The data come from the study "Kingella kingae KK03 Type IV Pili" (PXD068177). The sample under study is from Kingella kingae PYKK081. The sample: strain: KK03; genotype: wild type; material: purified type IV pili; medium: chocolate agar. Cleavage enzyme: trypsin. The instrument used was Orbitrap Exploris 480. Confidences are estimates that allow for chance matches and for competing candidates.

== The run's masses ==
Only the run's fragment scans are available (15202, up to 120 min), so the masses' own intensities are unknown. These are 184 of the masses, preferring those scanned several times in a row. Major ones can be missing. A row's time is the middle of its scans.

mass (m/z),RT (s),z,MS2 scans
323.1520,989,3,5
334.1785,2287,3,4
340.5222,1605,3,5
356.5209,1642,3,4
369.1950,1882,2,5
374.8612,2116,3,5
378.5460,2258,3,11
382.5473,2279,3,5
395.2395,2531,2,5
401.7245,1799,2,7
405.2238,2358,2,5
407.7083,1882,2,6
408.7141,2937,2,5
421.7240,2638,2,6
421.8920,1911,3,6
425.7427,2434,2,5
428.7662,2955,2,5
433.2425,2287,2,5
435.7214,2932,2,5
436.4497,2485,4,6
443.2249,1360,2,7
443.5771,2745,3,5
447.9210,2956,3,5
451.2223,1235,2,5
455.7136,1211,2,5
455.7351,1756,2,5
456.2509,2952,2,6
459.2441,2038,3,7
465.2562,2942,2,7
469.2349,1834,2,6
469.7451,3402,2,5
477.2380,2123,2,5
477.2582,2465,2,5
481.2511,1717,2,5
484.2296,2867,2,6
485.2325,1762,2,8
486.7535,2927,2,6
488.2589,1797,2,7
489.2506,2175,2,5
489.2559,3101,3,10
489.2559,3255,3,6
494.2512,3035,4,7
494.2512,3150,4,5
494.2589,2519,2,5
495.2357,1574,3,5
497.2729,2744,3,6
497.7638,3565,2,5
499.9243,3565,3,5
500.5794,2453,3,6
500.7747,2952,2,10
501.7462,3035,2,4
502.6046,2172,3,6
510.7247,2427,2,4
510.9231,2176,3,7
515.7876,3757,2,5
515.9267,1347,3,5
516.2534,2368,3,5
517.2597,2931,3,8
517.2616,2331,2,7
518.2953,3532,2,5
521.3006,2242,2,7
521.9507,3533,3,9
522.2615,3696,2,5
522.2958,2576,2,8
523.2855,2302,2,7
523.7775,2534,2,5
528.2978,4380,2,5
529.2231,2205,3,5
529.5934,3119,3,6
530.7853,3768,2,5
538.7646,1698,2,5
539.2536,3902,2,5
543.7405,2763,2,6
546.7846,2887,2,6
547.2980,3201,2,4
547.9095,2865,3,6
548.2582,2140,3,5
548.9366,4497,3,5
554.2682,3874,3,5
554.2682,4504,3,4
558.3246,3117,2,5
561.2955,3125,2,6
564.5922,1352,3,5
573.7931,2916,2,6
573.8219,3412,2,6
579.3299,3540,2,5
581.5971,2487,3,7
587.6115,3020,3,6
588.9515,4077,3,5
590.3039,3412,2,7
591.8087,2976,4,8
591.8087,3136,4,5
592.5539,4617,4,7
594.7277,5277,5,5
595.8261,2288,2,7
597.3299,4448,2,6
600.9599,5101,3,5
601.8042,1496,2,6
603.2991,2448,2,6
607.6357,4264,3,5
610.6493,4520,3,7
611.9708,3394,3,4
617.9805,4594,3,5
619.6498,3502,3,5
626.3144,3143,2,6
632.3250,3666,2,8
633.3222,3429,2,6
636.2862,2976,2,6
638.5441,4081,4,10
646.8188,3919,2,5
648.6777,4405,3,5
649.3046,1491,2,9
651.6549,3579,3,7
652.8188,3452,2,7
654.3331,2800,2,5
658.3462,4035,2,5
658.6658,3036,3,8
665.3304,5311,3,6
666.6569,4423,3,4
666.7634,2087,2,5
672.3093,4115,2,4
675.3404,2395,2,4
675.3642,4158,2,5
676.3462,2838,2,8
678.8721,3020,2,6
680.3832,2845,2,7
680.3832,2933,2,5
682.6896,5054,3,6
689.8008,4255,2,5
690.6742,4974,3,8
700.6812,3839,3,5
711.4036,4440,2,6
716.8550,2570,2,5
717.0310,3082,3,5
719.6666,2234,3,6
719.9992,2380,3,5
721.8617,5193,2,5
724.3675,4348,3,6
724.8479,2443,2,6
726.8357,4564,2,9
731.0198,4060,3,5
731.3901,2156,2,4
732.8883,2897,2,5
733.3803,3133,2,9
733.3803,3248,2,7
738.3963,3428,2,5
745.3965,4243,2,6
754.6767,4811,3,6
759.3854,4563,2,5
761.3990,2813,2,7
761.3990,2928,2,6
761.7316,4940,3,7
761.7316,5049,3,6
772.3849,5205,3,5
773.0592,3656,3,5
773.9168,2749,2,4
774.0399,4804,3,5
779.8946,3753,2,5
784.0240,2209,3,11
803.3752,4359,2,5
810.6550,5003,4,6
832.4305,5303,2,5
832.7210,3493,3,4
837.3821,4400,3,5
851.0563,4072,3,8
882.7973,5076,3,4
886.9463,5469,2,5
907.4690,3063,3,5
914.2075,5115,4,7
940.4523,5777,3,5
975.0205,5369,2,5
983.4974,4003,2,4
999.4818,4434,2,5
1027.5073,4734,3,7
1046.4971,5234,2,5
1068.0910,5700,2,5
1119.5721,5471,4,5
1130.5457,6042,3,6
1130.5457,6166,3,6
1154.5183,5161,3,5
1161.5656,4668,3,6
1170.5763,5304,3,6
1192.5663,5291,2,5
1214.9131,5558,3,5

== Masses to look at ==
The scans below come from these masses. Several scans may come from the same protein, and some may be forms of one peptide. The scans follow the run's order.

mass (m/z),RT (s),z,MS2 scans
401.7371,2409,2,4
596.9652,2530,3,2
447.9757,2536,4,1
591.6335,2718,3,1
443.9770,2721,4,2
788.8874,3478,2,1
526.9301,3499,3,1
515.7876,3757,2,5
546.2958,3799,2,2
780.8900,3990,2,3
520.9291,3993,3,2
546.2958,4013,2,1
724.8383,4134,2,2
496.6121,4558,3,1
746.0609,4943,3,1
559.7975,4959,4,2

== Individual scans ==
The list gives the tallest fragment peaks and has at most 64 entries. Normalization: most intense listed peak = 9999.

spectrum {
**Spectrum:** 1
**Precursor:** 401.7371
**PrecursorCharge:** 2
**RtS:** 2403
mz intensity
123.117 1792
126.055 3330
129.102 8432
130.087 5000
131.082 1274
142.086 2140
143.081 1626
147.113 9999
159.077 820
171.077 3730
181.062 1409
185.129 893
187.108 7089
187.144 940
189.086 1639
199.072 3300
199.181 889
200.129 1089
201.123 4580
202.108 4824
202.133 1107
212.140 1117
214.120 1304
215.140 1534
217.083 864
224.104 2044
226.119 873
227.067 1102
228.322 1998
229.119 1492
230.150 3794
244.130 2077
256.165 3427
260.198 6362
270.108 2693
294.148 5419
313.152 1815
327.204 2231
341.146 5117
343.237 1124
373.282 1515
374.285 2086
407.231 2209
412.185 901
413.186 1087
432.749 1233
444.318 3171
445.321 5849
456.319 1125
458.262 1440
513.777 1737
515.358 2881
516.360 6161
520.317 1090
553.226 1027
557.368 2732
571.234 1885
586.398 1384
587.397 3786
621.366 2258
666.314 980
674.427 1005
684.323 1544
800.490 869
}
Matches:
* ESAAALIK (99%)
What each peak is:
* 147.113 = y1
* 260.198 = y2
* 373.282 = y3
* 444.318 = y4
* 515.358 = y5
* 586.398 = y6
* 217.083 = b2
* 129.102 = y1-H2O
* 130.087 = y1-NH3
* 199.072 = b2-H2O
* 270.108 = b3-H2O
* 341.146 = b4-H2O
* 412.185 = b5-H2O
* 189.086 = a2
* 214.120 = int AAA
* 256.165 = int AAL
* 327.204 = int AAAL

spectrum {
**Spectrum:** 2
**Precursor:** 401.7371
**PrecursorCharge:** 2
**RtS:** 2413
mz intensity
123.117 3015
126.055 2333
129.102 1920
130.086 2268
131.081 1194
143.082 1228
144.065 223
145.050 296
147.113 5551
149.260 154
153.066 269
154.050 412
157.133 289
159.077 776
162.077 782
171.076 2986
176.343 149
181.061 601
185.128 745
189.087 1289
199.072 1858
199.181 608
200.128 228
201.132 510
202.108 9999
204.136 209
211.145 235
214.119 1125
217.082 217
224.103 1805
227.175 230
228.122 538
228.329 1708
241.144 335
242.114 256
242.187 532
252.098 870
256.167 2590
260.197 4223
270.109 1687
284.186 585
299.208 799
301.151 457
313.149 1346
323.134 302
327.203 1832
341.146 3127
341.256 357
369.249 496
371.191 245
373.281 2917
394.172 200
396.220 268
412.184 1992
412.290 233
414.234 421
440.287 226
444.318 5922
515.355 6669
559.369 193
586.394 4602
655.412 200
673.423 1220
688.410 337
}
The same precursor as scan 1 and at about the same time. The peaks in common include that scan's b2, y1, y2, y3, y4, y5 and y6.
Matches:
* ESAAALIK (99%)
What each peak is:
* 147.113 = y1
* 260.197 = y2
* 373.281 = y3
* 444.318 = y4
* 515.355 = y5
* 586.394 = y6
* 673.423 = y7
* 217.082 = b2
* 129.102 = y1-H2O
* 130.086 = y1-NH3
* 242.187 = y2-H2O
* 655.412 = y7-H2O
* 199.072 = b2-H2O
* 270.109 = b3-H2O
* 341.146 = b4-H2O
* 412.184 = b5-H2O
* 189.087 = a2
* 131.081 = int SA-CO
* 143.082 = int AA
* 157.133 = int AL-CO
* 159.077 = int SA
* 185.128 = int AL
* 199.181 = int LI-CO
* 214.119 = int AAA
* 227.175 = int LI
* 256.167 = int AAL
* 301.151 = int SAAA
* 327.203 = int AAAL
* 369.249 = int AALI

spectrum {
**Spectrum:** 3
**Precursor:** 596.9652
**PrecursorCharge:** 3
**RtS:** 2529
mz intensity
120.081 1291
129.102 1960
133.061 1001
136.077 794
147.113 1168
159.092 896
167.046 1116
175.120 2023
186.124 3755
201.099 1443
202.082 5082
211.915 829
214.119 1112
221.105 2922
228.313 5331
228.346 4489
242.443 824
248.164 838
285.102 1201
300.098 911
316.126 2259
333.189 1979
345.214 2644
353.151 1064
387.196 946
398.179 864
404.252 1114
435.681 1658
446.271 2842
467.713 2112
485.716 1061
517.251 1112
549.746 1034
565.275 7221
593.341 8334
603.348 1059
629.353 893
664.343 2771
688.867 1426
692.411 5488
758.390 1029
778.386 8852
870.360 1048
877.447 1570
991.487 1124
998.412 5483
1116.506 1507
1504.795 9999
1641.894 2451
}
Matches:
* M[Oxidation]HQERGDQVVFITGR (99%)
What each peak is:
* 175.120 = y1
* 333.189 = y3
* 446.271 = y4
* 593.341 = y5
* 692.411 = y6
* 688.867 = y12(2+)
* 1504.795 = y13
* 285.102 = b2
* 870.360 = b7
* 435.681 = b7(2+)
* 998.412 = b8
* 221.105 = b2-CH4SO
* 120.081 = F immonium

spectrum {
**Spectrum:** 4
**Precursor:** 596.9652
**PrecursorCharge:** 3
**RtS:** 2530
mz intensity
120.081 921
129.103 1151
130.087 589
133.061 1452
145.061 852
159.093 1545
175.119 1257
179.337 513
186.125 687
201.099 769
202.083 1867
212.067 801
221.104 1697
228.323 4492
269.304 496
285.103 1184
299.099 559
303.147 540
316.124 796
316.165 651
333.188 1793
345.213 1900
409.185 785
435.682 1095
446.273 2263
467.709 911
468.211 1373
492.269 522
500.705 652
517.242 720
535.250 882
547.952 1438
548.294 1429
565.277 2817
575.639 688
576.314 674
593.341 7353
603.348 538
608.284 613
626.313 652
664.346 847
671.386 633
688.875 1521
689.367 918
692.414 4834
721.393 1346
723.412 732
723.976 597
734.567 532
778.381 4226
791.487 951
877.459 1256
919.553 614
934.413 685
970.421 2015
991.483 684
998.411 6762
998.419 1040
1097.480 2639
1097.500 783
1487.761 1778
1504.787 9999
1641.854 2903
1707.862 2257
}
Same precursor as scan 3 and at about the same time. Recurring here: scan 3's b8, y1, y3, y4, y5, y6, y12(2+) and y13.
Matches:
* M[Oxidation]HQERGDQVVFITGR (98%)
What each peak is:
* 175.119 = y1
* 333.188 = y3
* 446.273 = y4
* 593.341 = y5
* 692.414 = y6
* 791.487 = y7
* 919.553 = y8
* 688.875 = y12(2+)
* 1504.787 = y13
* 1641.854 = y14
* 547.952 = y14(3+)
* 285.103 = b2
* 435.682 = b7(2+)
* 998.411 = b8
* 1097.480 = b9
* 316.165 = y3-NH3
* 576.314 = y5-NH3
* 1487.761 = y13-NH3
* 221.104 = b2-CH4SO
* 934.413 = b8-CH4SO
* 970.421 = a8
* 120.081 = F immonium

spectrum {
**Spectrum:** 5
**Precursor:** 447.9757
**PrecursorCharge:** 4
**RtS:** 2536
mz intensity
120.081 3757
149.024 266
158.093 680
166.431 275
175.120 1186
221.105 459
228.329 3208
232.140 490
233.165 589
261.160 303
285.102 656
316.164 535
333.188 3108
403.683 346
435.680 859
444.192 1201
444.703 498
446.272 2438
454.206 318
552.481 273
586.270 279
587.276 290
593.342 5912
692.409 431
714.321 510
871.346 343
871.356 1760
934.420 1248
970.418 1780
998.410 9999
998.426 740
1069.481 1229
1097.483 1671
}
The same neutral mass as scan 3, at another charge and at about the same time. Shared peaks include scan 3's b2, b7(2+), b8, y1, y3, y4, y5 and y6.
Matches:
* M[Oxidation]HQERGDQVVFITGR (98%)
What each peak is:
* 175.120 = y1
* 232.140 = y2
* 333.188 = y3
* 446.272 = y4
* 593.342 = y5
* 692.409 = y6
* 285.102 = b2
* 435.680 = b7(2+)
* 998.410 = b8
* 1097.483 = b9
* 158.093 = y1-NH3
* 316.164 = y3-NH3
* 221.105 = b2-CH4SO
* 970.418 = a8
* 1069.481 = a9
* 233.165 = int FI-CO
* 261.160 = int FI
* 120.081 = F immonium

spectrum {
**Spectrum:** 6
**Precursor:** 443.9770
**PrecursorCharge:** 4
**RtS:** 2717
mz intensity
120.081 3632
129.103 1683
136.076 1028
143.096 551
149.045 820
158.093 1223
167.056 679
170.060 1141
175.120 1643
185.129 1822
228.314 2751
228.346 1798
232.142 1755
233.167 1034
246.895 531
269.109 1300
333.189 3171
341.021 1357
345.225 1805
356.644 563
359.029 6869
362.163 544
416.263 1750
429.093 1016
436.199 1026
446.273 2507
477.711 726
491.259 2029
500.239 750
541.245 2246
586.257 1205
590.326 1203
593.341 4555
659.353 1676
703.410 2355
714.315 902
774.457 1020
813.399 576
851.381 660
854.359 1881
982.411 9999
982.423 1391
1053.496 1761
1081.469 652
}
Against scan 5, this peptide measures about 15.99 Da lighter. Recurring here: scan 5's y1, y2, y3, y4 and y5. Shifted by that mass: that scan's b2 to 269.109, b8 to 982.411, b9 to 1081.469.
Matches:
* MHQERGDQVVFITGR (99%)
What each peak is:
* 175.120 = y1
* 232.142 = y2
* 333.189 = y3
* 446.273 = y4
* 593.341 = y5
* 269.109 = b2
* 854.359 = b7
* 982.411 = b8
* 1081.469 = b9
* 541.245 = b9(2+)
* 158.093 = y1-NH3
* 774.457 = y7-NH3
* 1053.496 = a9
* 120.081 = F immonium

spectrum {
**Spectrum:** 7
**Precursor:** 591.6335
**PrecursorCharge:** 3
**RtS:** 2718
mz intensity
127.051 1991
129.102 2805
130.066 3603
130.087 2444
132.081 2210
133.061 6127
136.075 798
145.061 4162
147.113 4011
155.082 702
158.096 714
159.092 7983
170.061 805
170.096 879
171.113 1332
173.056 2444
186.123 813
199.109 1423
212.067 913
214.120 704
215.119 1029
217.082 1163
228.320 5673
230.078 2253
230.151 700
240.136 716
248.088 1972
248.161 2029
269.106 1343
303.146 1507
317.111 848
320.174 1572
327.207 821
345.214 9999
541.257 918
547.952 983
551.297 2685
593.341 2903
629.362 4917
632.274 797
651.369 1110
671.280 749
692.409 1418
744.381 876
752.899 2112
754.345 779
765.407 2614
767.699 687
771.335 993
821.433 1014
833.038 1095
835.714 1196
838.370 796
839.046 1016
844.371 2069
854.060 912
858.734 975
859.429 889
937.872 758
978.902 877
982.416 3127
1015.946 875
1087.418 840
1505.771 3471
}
The same neutral mass as scan 6, in a different charge state and at about the same time. Shared peaks include scan 6's b2, b8 and y5.
Matches:
* MHQERGDQVVFITGR (90%)
What each peak is:
* 593.341 = y5
* 692.409 = y6
* 752.899 = y13(2+)
* 821.433 = y14(2+)
* 547.952 = y14(3+)
* 269.106 = b2
* 982.416 = b8
* 744.381 = y13-NH3(2+)

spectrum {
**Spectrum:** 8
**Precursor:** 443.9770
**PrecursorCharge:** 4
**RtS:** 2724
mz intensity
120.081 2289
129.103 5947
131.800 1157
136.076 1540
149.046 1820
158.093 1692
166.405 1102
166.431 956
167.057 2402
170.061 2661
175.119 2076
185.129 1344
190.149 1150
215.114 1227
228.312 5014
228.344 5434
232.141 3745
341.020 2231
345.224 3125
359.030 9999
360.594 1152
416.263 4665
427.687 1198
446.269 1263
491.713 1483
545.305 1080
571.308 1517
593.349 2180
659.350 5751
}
Same precursor as scan 6 and at about the same time. Shared peaks include that scan's y1, y2, y4 and y5.
Matches:
* MHQERGDQVVFITGR (90%)
What each peak is:
* 175.119 = y1
* 232.141 = y2
* 446.269 = y4
* 593.349 = y5
* 427.687 = b7(2+)
* 491.713 = b8(2+)
* 158.093 = y1-NH3
* 215.114 = y2-NH3
* 120.081 = F immonium
Likely also present: VKVDEVGGEALGR/3 at m/z 443.58, with y3 345.224, y4 416.263, y5 545.305, b5 571.308, y7 659.350

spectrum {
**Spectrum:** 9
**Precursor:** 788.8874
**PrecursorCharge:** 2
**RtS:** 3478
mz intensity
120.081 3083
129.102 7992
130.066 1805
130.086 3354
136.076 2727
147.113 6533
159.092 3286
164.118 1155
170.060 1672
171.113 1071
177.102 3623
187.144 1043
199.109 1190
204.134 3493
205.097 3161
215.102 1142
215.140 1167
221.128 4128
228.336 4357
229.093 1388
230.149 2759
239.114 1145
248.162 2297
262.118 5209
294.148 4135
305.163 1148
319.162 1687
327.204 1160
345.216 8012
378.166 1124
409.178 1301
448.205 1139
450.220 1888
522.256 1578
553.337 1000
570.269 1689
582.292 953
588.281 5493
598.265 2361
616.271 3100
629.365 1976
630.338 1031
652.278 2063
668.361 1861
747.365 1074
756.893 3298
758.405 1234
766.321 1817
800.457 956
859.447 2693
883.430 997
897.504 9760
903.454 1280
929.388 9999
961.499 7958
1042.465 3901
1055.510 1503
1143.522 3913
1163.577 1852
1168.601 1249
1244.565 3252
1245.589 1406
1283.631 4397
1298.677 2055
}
Matches:
* VDYTHPGITAIDM[Oxidation]K (99%)
What each peak is:
* 147.113 = y1
* 294.148 = y2
* 409.178 = y3
* 522.256 = y4
* 961.499 = y9
* 215.102 = b2
* 378.166 = b3
* 616.271 = b5
* 883.430 = b8
* 1055.510 = b10
* 1168.601 = b11
* 1283.631 = b12
* 129.102 = y1-H2O
* 130.086 = y1-NH3
* 230.149 = y2-CH4SO
* 897.504 = y9-CH4SO
* 1298.677 = y12-CH4SO
* 598.265 = b5-H2O
* 588.281 = a5
* 756.893 = prec-CH4SO(2+)
* 553.337 = int PGITAI
* 136.076 = Y immonium
Likely also present: GFGATTIYNSDTSDK/2 at m/z 788.86, with b2 205.097, b3 262.118, y4 450.220, y6 652.278, y7 766.321, y8 929.388, y9 1042.465, y10 1143.522, y11 1244.565

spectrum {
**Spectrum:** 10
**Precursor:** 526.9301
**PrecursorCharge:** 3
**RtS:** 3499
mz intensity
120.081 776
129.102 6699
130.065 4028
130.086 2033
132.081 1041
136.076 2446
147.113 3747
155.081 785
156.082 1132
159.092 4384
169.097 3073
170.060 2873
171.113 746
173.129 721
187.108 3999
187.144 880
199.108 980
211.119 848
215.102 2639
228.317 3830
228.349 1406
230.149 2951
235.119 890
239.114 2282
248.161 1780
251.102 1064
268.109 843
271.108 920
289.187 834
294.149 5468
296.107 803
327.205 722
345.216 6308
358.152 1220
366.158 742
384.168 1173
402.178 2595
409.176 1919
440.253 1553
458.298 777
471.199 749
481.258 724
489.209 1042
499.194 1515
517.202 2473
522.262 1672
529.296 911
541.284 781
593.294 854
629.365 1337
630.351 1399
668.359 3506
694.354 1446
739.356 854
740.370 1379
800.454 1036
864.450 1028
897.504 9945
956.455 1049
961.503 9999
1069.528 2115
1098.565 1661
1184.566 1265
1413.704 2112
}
Matches:
* VDYTHPGITAIDM[Oxidation]K with an M+2 precursor (99%)
What each peak is:
* 147.113 = y1
* 294.149 = y2
* 409.176 = y3
* 522.262 = y4
* 593.294 = y5
* 694.354 = y6
* 864.450 = y8
* 961.503 = y9
* 481.258 = y9(2+)
* 1098.565 = y10
* 739.356 = y13(2+)
* 215.102 = b2
* 129.102 = y1-H2O
* 130.086 = y1-NH3
* 230.149 = y2-CH4SO
* 529.296 = y5-CH4SO
* 630.351 = y6-CH4SO
* 800.454 = y8-CH4SO
* 897.504 = y9-CH4SO
* 1413.704 = y13-CH4SO
* 187.108 = a2
* 384.168 = int YTH-H2O
* 402.178 = int YTH
* 440.253 = int PGITA
* 517.202 = int DYTH
* 136.076 = Y immonium

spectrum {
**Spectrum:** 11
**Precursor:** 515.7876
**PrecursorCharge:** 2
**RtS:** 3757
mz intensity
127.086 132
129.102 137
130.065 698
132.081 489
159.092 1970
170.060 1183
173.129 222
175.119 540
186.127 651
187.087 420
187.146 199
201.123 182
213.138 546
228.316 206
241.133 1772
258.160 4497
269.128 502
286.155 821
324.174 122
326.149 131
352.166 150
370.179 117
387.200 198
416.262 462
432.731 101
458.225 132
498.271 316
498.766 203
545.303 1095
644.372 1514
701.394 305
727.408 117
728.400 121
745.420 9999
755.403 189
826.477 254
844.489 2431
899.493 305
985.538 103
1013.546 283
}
Matches:
* WVTVEQIR (99%)
What each peak is:
* 175.119 = y1
* 416.262 = y3
* 545.303 = y4
* 644.372 = y5
* 745.420 = y6
* 844.489 = y7
* 286.155 = b2
* 387.200 = b3
* 727.408 = y6-H2O
* 728.400 = y6-NH3
* 826.477 = y7-H2O
* 258.160 = a2
* 173.129 = int VT-CO
* 201.123 = int VT
* 458.225 = int TVEQ
* 159.092 = W immonium

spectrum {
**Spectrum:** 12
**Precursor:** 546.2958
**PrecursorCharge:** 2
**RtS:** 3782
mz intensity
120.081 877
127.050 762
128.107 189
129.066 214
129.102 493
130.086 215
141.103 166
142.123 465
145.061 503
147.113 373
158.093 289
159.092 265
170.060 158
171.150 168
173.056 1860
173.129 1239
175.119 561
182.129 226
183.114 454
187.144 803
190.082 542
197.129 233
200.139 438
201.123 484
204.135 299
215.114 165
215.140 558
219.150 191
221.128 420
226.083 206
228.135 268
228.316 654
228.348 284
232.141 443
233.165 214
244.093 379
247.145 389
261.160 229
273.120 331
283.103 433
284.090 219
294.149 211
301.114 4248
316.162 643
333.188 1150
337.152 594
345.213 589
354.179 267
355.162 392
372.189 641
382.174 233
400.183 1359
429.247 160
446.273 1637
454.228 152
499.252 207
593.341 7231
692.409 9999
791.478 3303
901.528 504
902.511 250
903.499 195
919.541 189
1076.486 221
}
Relative to scan 7, the neutral mass is about 681.30 Da lighter. Shared peaks include that scan's y5 and y6. Moved by the same mass: scan 7's b8 to 301.114 (b3 here).
Matches:
* GDQVVFITGR (99%)
What each peak is:
* 175.119 = y1
* 232.141 = y2
* 333.188 = y3
* 446.273 = y4
* 593.341 = y5
* 692.409 = y6
* 791.478 = y7
* 919.541 = y8
* 173.056 = b2
* 301.114 = b3
* 400.183 = b4
* 499.252 = b5
* 158.093 = y1-NH3
* 215.114 = y2-NH3
* 316.162 = y3-NH3
* 429.247 = y4-NH3
* 901.528 = y8-H2O
* 902.511 = y8-NH3
* 283.103 = b3-H2O
* 284.090 = b3-NH3
* 382.174 = b4-H2O
* 145.061 = a2
* 273.120 = a3
* 372.189 = a4
* 187.144 = int IT-CO
* 197.129 = int IT-H2O
* 200.139 = int QV-CO
* 215.140 = int IT
* 219.150 = int VF-CO
* 228.135 = int QV
* 233.165 = int FI-CO
* 244.093 = int DQ
* 247.145 = int VF
* 261.160 = int FI
* 120.081 = F immonium

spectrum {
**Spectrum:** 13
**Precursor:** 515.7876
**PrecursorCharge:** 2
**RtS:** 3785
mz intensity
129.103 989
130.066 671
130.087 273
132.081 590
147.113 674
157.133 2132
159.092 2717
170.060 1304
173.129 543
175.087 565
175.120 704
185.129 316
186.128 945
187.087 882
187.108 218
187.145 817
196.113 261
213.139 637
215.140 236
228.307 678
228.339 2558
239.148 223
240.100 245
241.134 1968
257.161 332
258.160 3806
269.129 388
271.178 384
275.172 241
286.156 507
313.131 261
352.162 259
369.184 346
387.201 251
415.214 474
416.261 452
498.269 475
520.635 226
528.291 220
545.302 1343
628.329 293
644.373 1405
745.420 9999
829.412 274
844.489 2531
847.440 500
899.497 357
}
Same precursor as scan 11 and at about the same time. Shared peaks include scan 11's b2, b3, y1, y3, y4, y5, y6 and y7.
Matches:
* WVTVEQIR (99%)
What each peak is:
* 175.120 = y1
* 416.261 = y3
* 545.302 = y4
* 644.373 = y5
* 745.420 = y6
* 844.489 = y7
* 286.156 = b2
* 387.201 = b3
* 271.178 = y2-NH3
* 258.160 = a2
* 159.092 = W immonium

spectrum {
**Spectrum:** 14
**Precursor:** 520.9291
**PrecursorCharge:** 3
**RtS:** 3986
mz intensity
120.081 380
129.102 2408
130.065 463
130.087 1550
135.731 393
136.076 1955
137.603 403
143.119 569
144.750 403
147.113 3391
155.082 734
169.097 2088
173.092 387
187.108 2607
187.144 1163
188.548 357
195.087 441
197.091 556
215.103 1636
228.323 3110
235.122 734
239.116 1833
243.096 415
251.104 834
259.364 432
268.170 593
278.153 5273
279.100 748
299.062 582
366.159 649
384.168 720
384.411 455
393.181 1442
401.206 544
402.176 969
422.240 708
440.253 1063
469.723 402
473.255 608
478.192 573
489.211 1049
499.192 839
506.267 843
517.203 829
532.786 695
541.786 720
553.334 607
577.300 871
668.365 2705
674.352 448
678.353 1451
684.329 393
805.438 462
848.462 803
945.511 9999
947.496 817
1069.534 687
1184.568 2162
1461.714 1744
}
Compared with scan 9, the neutral mass is about 15.99 Da lighter. Recurring here: scan 9's b2 and y1. Shifted by that mass: scan 9's y2 to 278.153, y3 to 393.181, y4 to 506.267, y9 to 945.511.
Matches:
* VDYTHPGITAIDMK (99%)
What each peak is:
* 147.113 = y1
* 278.153 = y2
* 393.181 = y3
* 197.091 = y3(2+)
* 506.267 = y4
* 577.300 = y5
* 678.353 = y6
* 848.462 = y8
* 945.511 = y9
* 473.255 = y9(2+)
* 541.786 = y10(2+)
* 1461.714 = y13
* 215.103 = b2
* 129.102 = y1-H2O
* 130.087 = y1-NH3
* 532.786 = y10-H2O(2+)
* 187.108 = a2
* 155.082 = int PG
* 173.092 = int TA
* 235.122 = int HP
* 239.116 = int TH
* 251.104 = int DY-CO
* 279.100 = int DY
* 384.168 = int YTH-H2O
* 401.206 = int TAID
* 402.176 = int YTH
* 440.253 = int PGITA
* 517.203 = int DYTH
* 553.334 = int PGITAI
* 136.076 = Y immonium

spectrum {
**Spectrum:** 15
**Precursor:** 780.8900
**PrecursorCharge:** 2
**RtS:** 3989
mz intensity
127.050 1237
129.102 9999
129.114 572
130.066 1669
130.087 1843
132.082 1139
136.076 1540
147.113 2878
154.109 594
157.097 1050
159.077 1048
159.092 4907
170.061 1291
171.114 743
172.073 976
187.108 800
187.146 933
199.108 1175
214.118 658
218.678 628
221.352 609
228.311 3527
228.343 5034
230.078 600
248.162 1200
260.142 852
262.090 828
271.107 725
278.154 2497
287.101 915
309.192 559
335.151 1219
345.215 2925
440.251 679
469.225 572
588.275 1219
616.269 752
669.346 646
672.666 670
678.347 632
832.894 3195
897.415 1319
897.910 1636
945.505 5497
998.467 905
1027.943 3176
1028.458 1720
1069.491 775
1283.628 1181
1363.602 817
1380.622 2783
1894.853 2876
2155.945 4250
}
Same neutral mass as scan 14, in a different charge state and at about the same time. Shared peaks include that scan's y1, y2, y6 and y9.
Matches:
* VDYTHPGITAIDMK (90%)
What each peak is:
* 147.113 = y1
* 278.154 = y2
* 678.347 = y6
* 945.505 = y9
* 616.269 = b5
* 1283.628 = b12
* 129.102 = y1-H2O
* 130.087 = y1-NH3
* 260.142 = y2-H2O
* 187.108 = a2
* 588.275 = a5
* 136.076 = Y immonium

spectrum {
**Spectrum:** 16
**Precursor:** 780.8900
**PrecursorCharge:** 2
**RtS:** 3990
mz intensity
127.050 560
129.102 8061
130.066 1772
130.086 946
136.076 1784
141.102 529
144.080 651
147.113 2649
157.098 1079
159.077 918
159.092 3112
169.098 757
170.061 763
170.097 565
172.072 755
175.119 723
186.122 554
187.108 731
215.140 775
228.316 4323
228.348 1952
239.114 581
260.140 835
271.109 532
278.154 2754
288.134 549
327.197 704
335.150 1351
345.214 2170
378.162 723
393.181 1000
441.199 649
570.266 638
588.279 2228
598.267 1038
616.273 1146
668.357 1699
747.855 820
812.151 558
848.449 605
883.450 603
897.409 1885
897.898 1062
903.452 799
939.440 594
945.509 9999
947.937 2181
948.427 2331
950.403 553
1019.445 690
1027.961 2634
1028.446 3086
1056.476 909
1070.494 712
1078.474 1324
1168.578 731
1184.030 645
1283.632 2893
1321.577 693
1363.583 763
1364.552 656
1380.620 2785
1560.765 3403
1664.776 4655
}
The same precursor as scan 15 and at about the same time. The peaks in common include that scan's b5, b12, y1, y2 and y9.
Matches:
* VDYTHPGITAIDMK (90%)
What each peak is:
* 147.113 = y1
* 278.154 = y2
* 393.181 = y3
* 848.449 = y8
* 945.509 = y9
* 378.162 = b3
* 616.273 = b5
* 1283.632 = b12
* 129.102 = y1-H2O
* 130.086 = y1-NH3
* 598.267 = b5-H2O
* 187.108 = a2
* 588.279 = a5
* 1560.765 = prec
* 136.076 = Y immonium

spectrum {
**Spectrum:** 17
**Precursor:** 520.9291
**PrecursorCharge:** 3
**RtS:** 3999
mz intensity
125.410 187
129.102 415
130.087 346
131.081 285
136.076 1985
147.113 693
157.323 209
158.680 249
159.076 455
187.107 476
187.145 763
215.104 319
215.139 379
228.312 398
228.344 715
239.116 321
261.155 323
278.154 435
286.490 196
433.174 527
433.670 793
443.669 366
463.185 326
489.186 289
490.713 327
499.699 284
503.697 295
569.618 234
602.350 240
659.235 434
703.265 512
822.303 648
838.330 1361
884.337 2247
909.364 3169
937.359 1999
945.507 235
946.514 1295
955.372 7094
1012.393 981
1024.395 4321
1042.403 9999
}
Same precursor as scan 14 and at about the same time. Shared peaks include scan 14's b2, y1, y2 and y9.
Matches:
* VDYTHPGITAIDMK (90%)
What each peak is:
* 147.113 = y1
* 278.154 = y2
* 945.507 = y9
* 215.104 = b2
* 129.102 = y1-H2O
* 130.087 = y1-NH3
* 187.107 = a2
* 136.076 = Y immonium

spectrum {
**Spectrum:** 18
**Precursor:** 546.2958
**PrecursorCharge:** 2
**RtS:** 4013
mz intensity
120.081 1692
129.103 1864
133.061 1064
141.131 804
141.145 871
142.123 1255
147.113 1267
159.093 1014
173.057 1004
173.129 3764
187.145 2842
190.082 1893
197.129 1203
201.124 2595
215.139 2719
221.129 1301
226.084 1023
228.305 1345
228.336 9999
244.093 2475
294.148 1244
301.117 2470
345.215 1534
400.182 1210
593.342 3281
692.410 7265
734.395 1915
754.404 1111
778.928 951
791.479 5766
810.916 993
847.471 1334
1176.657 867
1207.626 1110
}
Same precursor as scan 12, but 4 min later. Shared peaks include scan 12's b2, b3, b4, y5, y6 and y7.
Matches:
* GDQVVFITGR (90%)
What each peak is:
* 593.342 = y5
* 692.410 = y6
* 791.479 = y7
* 173.057 = b2
* 301.117 = b3
* 400.182 = b4
* 120.081 = F immonium

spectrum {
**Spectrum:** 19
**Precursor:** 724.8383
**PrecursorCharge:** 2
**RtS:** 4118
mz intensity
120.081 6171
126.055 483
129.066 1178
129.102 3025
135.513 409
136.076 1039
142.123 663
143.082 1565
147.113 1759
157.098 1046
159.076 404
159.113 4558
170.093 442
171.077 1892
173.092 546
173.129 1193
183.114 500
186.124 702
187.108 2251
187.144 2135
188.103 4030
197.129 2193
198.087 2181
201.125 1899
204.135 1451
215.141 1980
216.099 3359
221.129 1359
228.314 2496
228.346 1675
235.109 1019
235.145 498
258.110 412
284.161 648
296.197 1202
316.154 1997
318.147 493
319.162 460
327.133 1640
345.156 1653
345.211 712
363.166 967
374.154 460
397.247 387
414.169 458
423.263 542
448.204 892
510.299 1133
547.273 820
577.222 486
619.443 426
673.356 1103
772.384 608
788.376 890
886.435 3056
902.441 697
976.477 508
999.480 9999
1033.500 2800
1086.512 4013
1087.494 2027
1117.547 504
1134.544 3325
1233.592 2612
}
Matches:
* NTFSPNDYSYLK (99%)
What each peak is:
* 147.113 = y1
* 423.263 = y3
* 510.299 = y4
* 673.356 = y5
* 788.376 = y6
* 902.441 = y7
* 999.480 = y8
* 1086.512 = y9
* 1233.592 = y10
* 216.099 = b2
* 363.166 = b3
* 129.102 = y1-H2O
* 198.087 = b2-H2O
* 345.156 = b3-H2O
* 188.103 = a2
* 235.109 = int FS
* 327.133 = int PND
* 414.169 = int YSY
* 120.081 = F immonium
* 136.076 = Y immonium

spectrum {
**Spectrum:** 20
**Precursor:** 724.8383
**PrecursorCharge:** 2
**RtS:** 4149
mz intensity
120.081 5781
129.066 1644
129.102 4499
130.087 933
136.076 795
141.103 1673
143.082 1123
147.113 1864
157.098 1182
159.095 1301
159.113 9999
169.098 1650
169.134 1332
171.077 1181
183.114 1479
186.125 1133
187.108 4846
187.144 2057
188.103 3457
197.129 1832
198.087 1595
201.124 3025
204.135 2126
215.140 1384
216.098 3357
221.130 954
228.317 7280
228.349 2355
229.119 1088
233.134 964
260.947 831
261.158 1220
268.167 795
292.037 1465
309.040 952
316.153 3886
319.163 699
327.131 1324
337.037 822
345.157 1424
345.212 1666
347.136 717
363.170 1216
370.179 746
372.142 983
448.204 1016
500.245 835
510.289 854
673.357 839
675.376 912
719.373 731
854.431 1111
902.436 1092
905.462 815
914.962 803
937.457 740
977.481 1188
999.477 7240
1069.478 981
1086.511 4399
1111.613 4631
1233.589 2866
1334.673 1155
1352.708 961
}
The same precursor as scan 19. Shared peaks include that scan's b3, y1, y4, y5, y7, y8, y9 and y10.
Matches:
* NTFSPNDYSYLK (99%)
What each peak is:
* 147.113 = y1
* 510.289 = y4
* 673.357 = y5
* 902.436 = y7
* 999.477 = y8
* 500.245 = y8(2+)
* 1086.511 = y9
* 1233.589 = y10
* 216.098 = b2
* 363.170 = b3
* 129.102 = y1-H2O
* 130.087 = y1-NH3
* 1069.478 = y9-NH3
* 198.087 = b2-H2O
* 345.157 = b3-H2O
* 188.103 = a2
* 327.131 = int PND
* 120.081 = F immonium
* 136.076 = Y immonium

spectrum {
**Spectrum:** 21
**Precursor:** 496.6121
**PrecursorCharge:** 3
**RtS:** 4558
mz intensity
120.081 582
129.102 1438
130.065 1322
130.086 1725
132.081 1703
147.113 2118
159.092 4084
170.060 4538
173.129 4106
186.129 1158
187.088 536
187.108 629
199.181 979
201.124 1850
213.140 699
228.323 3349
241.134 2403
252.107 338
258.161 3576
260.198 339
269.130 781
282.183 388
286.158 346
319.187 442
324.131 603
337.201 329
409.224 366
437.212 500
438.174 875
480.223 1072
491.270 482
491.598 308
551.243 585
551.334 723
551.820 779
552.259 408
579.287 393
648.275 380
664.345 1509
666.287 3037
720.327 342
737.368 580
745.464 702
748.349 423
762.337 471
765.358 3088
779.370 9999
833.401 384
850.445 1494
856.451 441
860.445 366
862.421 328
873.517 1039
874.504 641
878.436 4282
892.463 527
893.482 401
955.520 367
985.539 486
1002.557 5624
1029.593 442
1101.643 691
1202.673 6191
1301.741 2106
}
Against scan 11, the neutral mass is about 457.25 Da heavier. Recurring here: that scan's b2. Moved by the same mass: that scan's y3 to 873.517 (y7 here), y4 to 1002.557 (y8 here), y5 to 1101.643 (y9 here), y6 to 1202.673 (y10 here), y7 to 1301.741 (y11 here).
Matches:
* WVTVEQIRESLK (99%)
What each peak is:
* 147.113 = y1
* 260.198 = y2
* 745.464 = y6
* 873.517 = y7
* 1002.557 = y8
* 1101.643 = y9
* 1202.673 = y10
* 1301.741 = y11
* 286.158 = b2
* 856.451 = b7
* 129.102 = y1-H2O
* 130.086 = y1-NH3
* 985.539 = y8-NH3
* 258.161 = a2
* 159.092 = W immonium

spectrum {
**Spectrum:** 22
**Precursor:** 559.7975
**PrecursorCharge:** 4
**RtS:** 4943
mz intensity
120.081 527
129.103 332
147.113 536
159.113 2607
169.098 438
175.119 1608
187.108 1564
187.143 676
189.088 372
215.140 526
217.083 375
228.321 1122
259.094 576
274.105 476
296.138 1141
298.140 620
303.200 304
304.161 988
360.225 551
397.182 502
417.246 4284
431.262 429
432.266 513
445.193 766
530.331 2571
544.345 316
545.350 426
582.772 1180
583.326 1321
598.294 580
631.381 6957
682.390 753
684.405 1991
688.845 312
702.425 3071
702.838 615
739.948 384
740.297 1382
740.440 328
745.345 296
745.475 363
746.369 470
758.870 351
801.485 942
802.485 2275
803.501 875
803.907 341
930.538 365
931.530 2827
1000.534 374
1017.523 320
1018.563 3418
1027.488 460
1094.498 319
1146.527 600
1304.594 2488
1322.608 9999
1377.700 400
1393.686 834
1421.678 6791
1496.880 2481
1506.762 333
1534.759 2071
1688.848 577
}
Matches:
* TGHTNNDPTRLDVLATLLER (99%)
What each peak is:
* 175.119 = y1
* 304.161 = y2
* 417.246 = y3
* 530.331 = y4
* 631.381 = y5
* 1496.880 = y13
* 296.138 = b3
* 397.182 = b4
* 740.297 = b7
* 1094.498 = b10
* 1322.608 = b12
* 1421.678 = b13
* 1534.759 = b14
* 684.405 = y6-H2O
* 1304.594 = b12-H2O
* 1688.848 = b16-H2O
* 1393.686 = a13
* 1506.762 = a14
* 187.143 = int TL-CO
* 215.140 = int TL
* 682.390 = int PTRLDV
Likely also present: VSEGLSLAGGVK/2 at m/z 558.82, with y1 147.113, b2 187.108, y4 360.225, y5 431.262, y6 544.345, y9 801.485

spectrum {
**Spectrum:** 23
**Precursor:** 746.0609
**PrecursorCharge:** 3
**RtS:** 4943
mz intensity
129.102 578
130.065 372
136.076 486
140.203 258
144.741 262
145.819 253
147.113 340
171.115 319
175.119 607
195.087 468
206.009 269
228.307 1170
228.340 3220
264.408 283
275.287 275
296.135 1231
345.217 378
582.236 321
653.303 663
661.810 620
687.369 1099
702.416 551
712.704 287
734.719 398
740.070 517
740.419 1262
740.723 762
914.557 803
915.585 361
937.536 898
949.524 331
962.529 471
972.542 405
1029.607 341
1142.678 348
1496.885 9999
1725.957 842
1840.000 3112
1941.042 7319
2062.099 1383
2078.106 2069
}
The same neutral mass as scan 22, at another charge and at about the same time. Shared peaks include that scan's b3, y1 and y13.
Matches:
* TGHTNNDPTRLDVLATLLER (99%)
What each peak is:
* 175.119 = y1
* 702.416 = y6
* 1029.607 = y9
* 1142.678 = y10
* 1496.885 = y13
* 1725.957 = y15
* 1840.000 = y16
* 1941.042 = y17
* 2078.106 = y18
* 296.135 = b3
* 661.810 = b12(2+)
* 653.303 = b12-NH3(2+)
* 195.087 = int GH

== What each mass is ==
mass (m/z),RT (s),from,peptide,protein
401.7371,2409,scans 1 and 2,ESAAALIK,aphA
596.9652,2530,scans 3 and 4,M[Oxidation]HQERGDQVVFITGR,aphA
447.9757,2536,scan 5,M[Oxidation]HQERGDQVVFITGR,aphA
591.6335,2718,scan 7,MHQERGDQVVFITGR,aphA
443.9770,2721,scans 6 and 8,MHQERGDQVVFITGR,aphA
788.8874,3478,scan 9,VDYTHPGITAIDM[Oxidation]K,aphA
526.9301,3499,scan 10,VDYTHPGITAIDM[Oxidation]K with an M+2 precursor,aphA
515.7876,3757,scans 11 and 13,WVTVEQIR,aphA
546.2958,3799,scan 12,GDQVVFITGR,aphA
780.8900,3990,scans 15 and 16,VDYTHPGITAIDMK,aphA
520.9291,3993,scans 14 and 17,VDYTHPGITAIDMK,aphA
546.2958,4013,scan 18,GDQVVFITGR,aphA
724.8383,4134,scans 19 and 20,NTFSPNDYSYLK,aphA
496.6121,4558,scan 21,WVTVEQIRESLK,aphA
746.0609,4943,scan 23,TGHTNNDPTRLDVLATLLER,aphA
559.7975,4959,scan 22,TGHTNNDPTRLDVLATLLER,aphA

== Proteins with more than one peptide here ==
- Scans 1, 2, 3, 4, 5, 6, 7, 8, 9, 10, 11, 12, 13, 14, 15, 16, 17, 18, 19, 20, 21, 22 and 23: 8 peptides of Class B acid phosphatase (aphA, A0AAX2J241). These scans cover residues 27-40, 47-58, 85-96 and 116-158 of its 243 residues.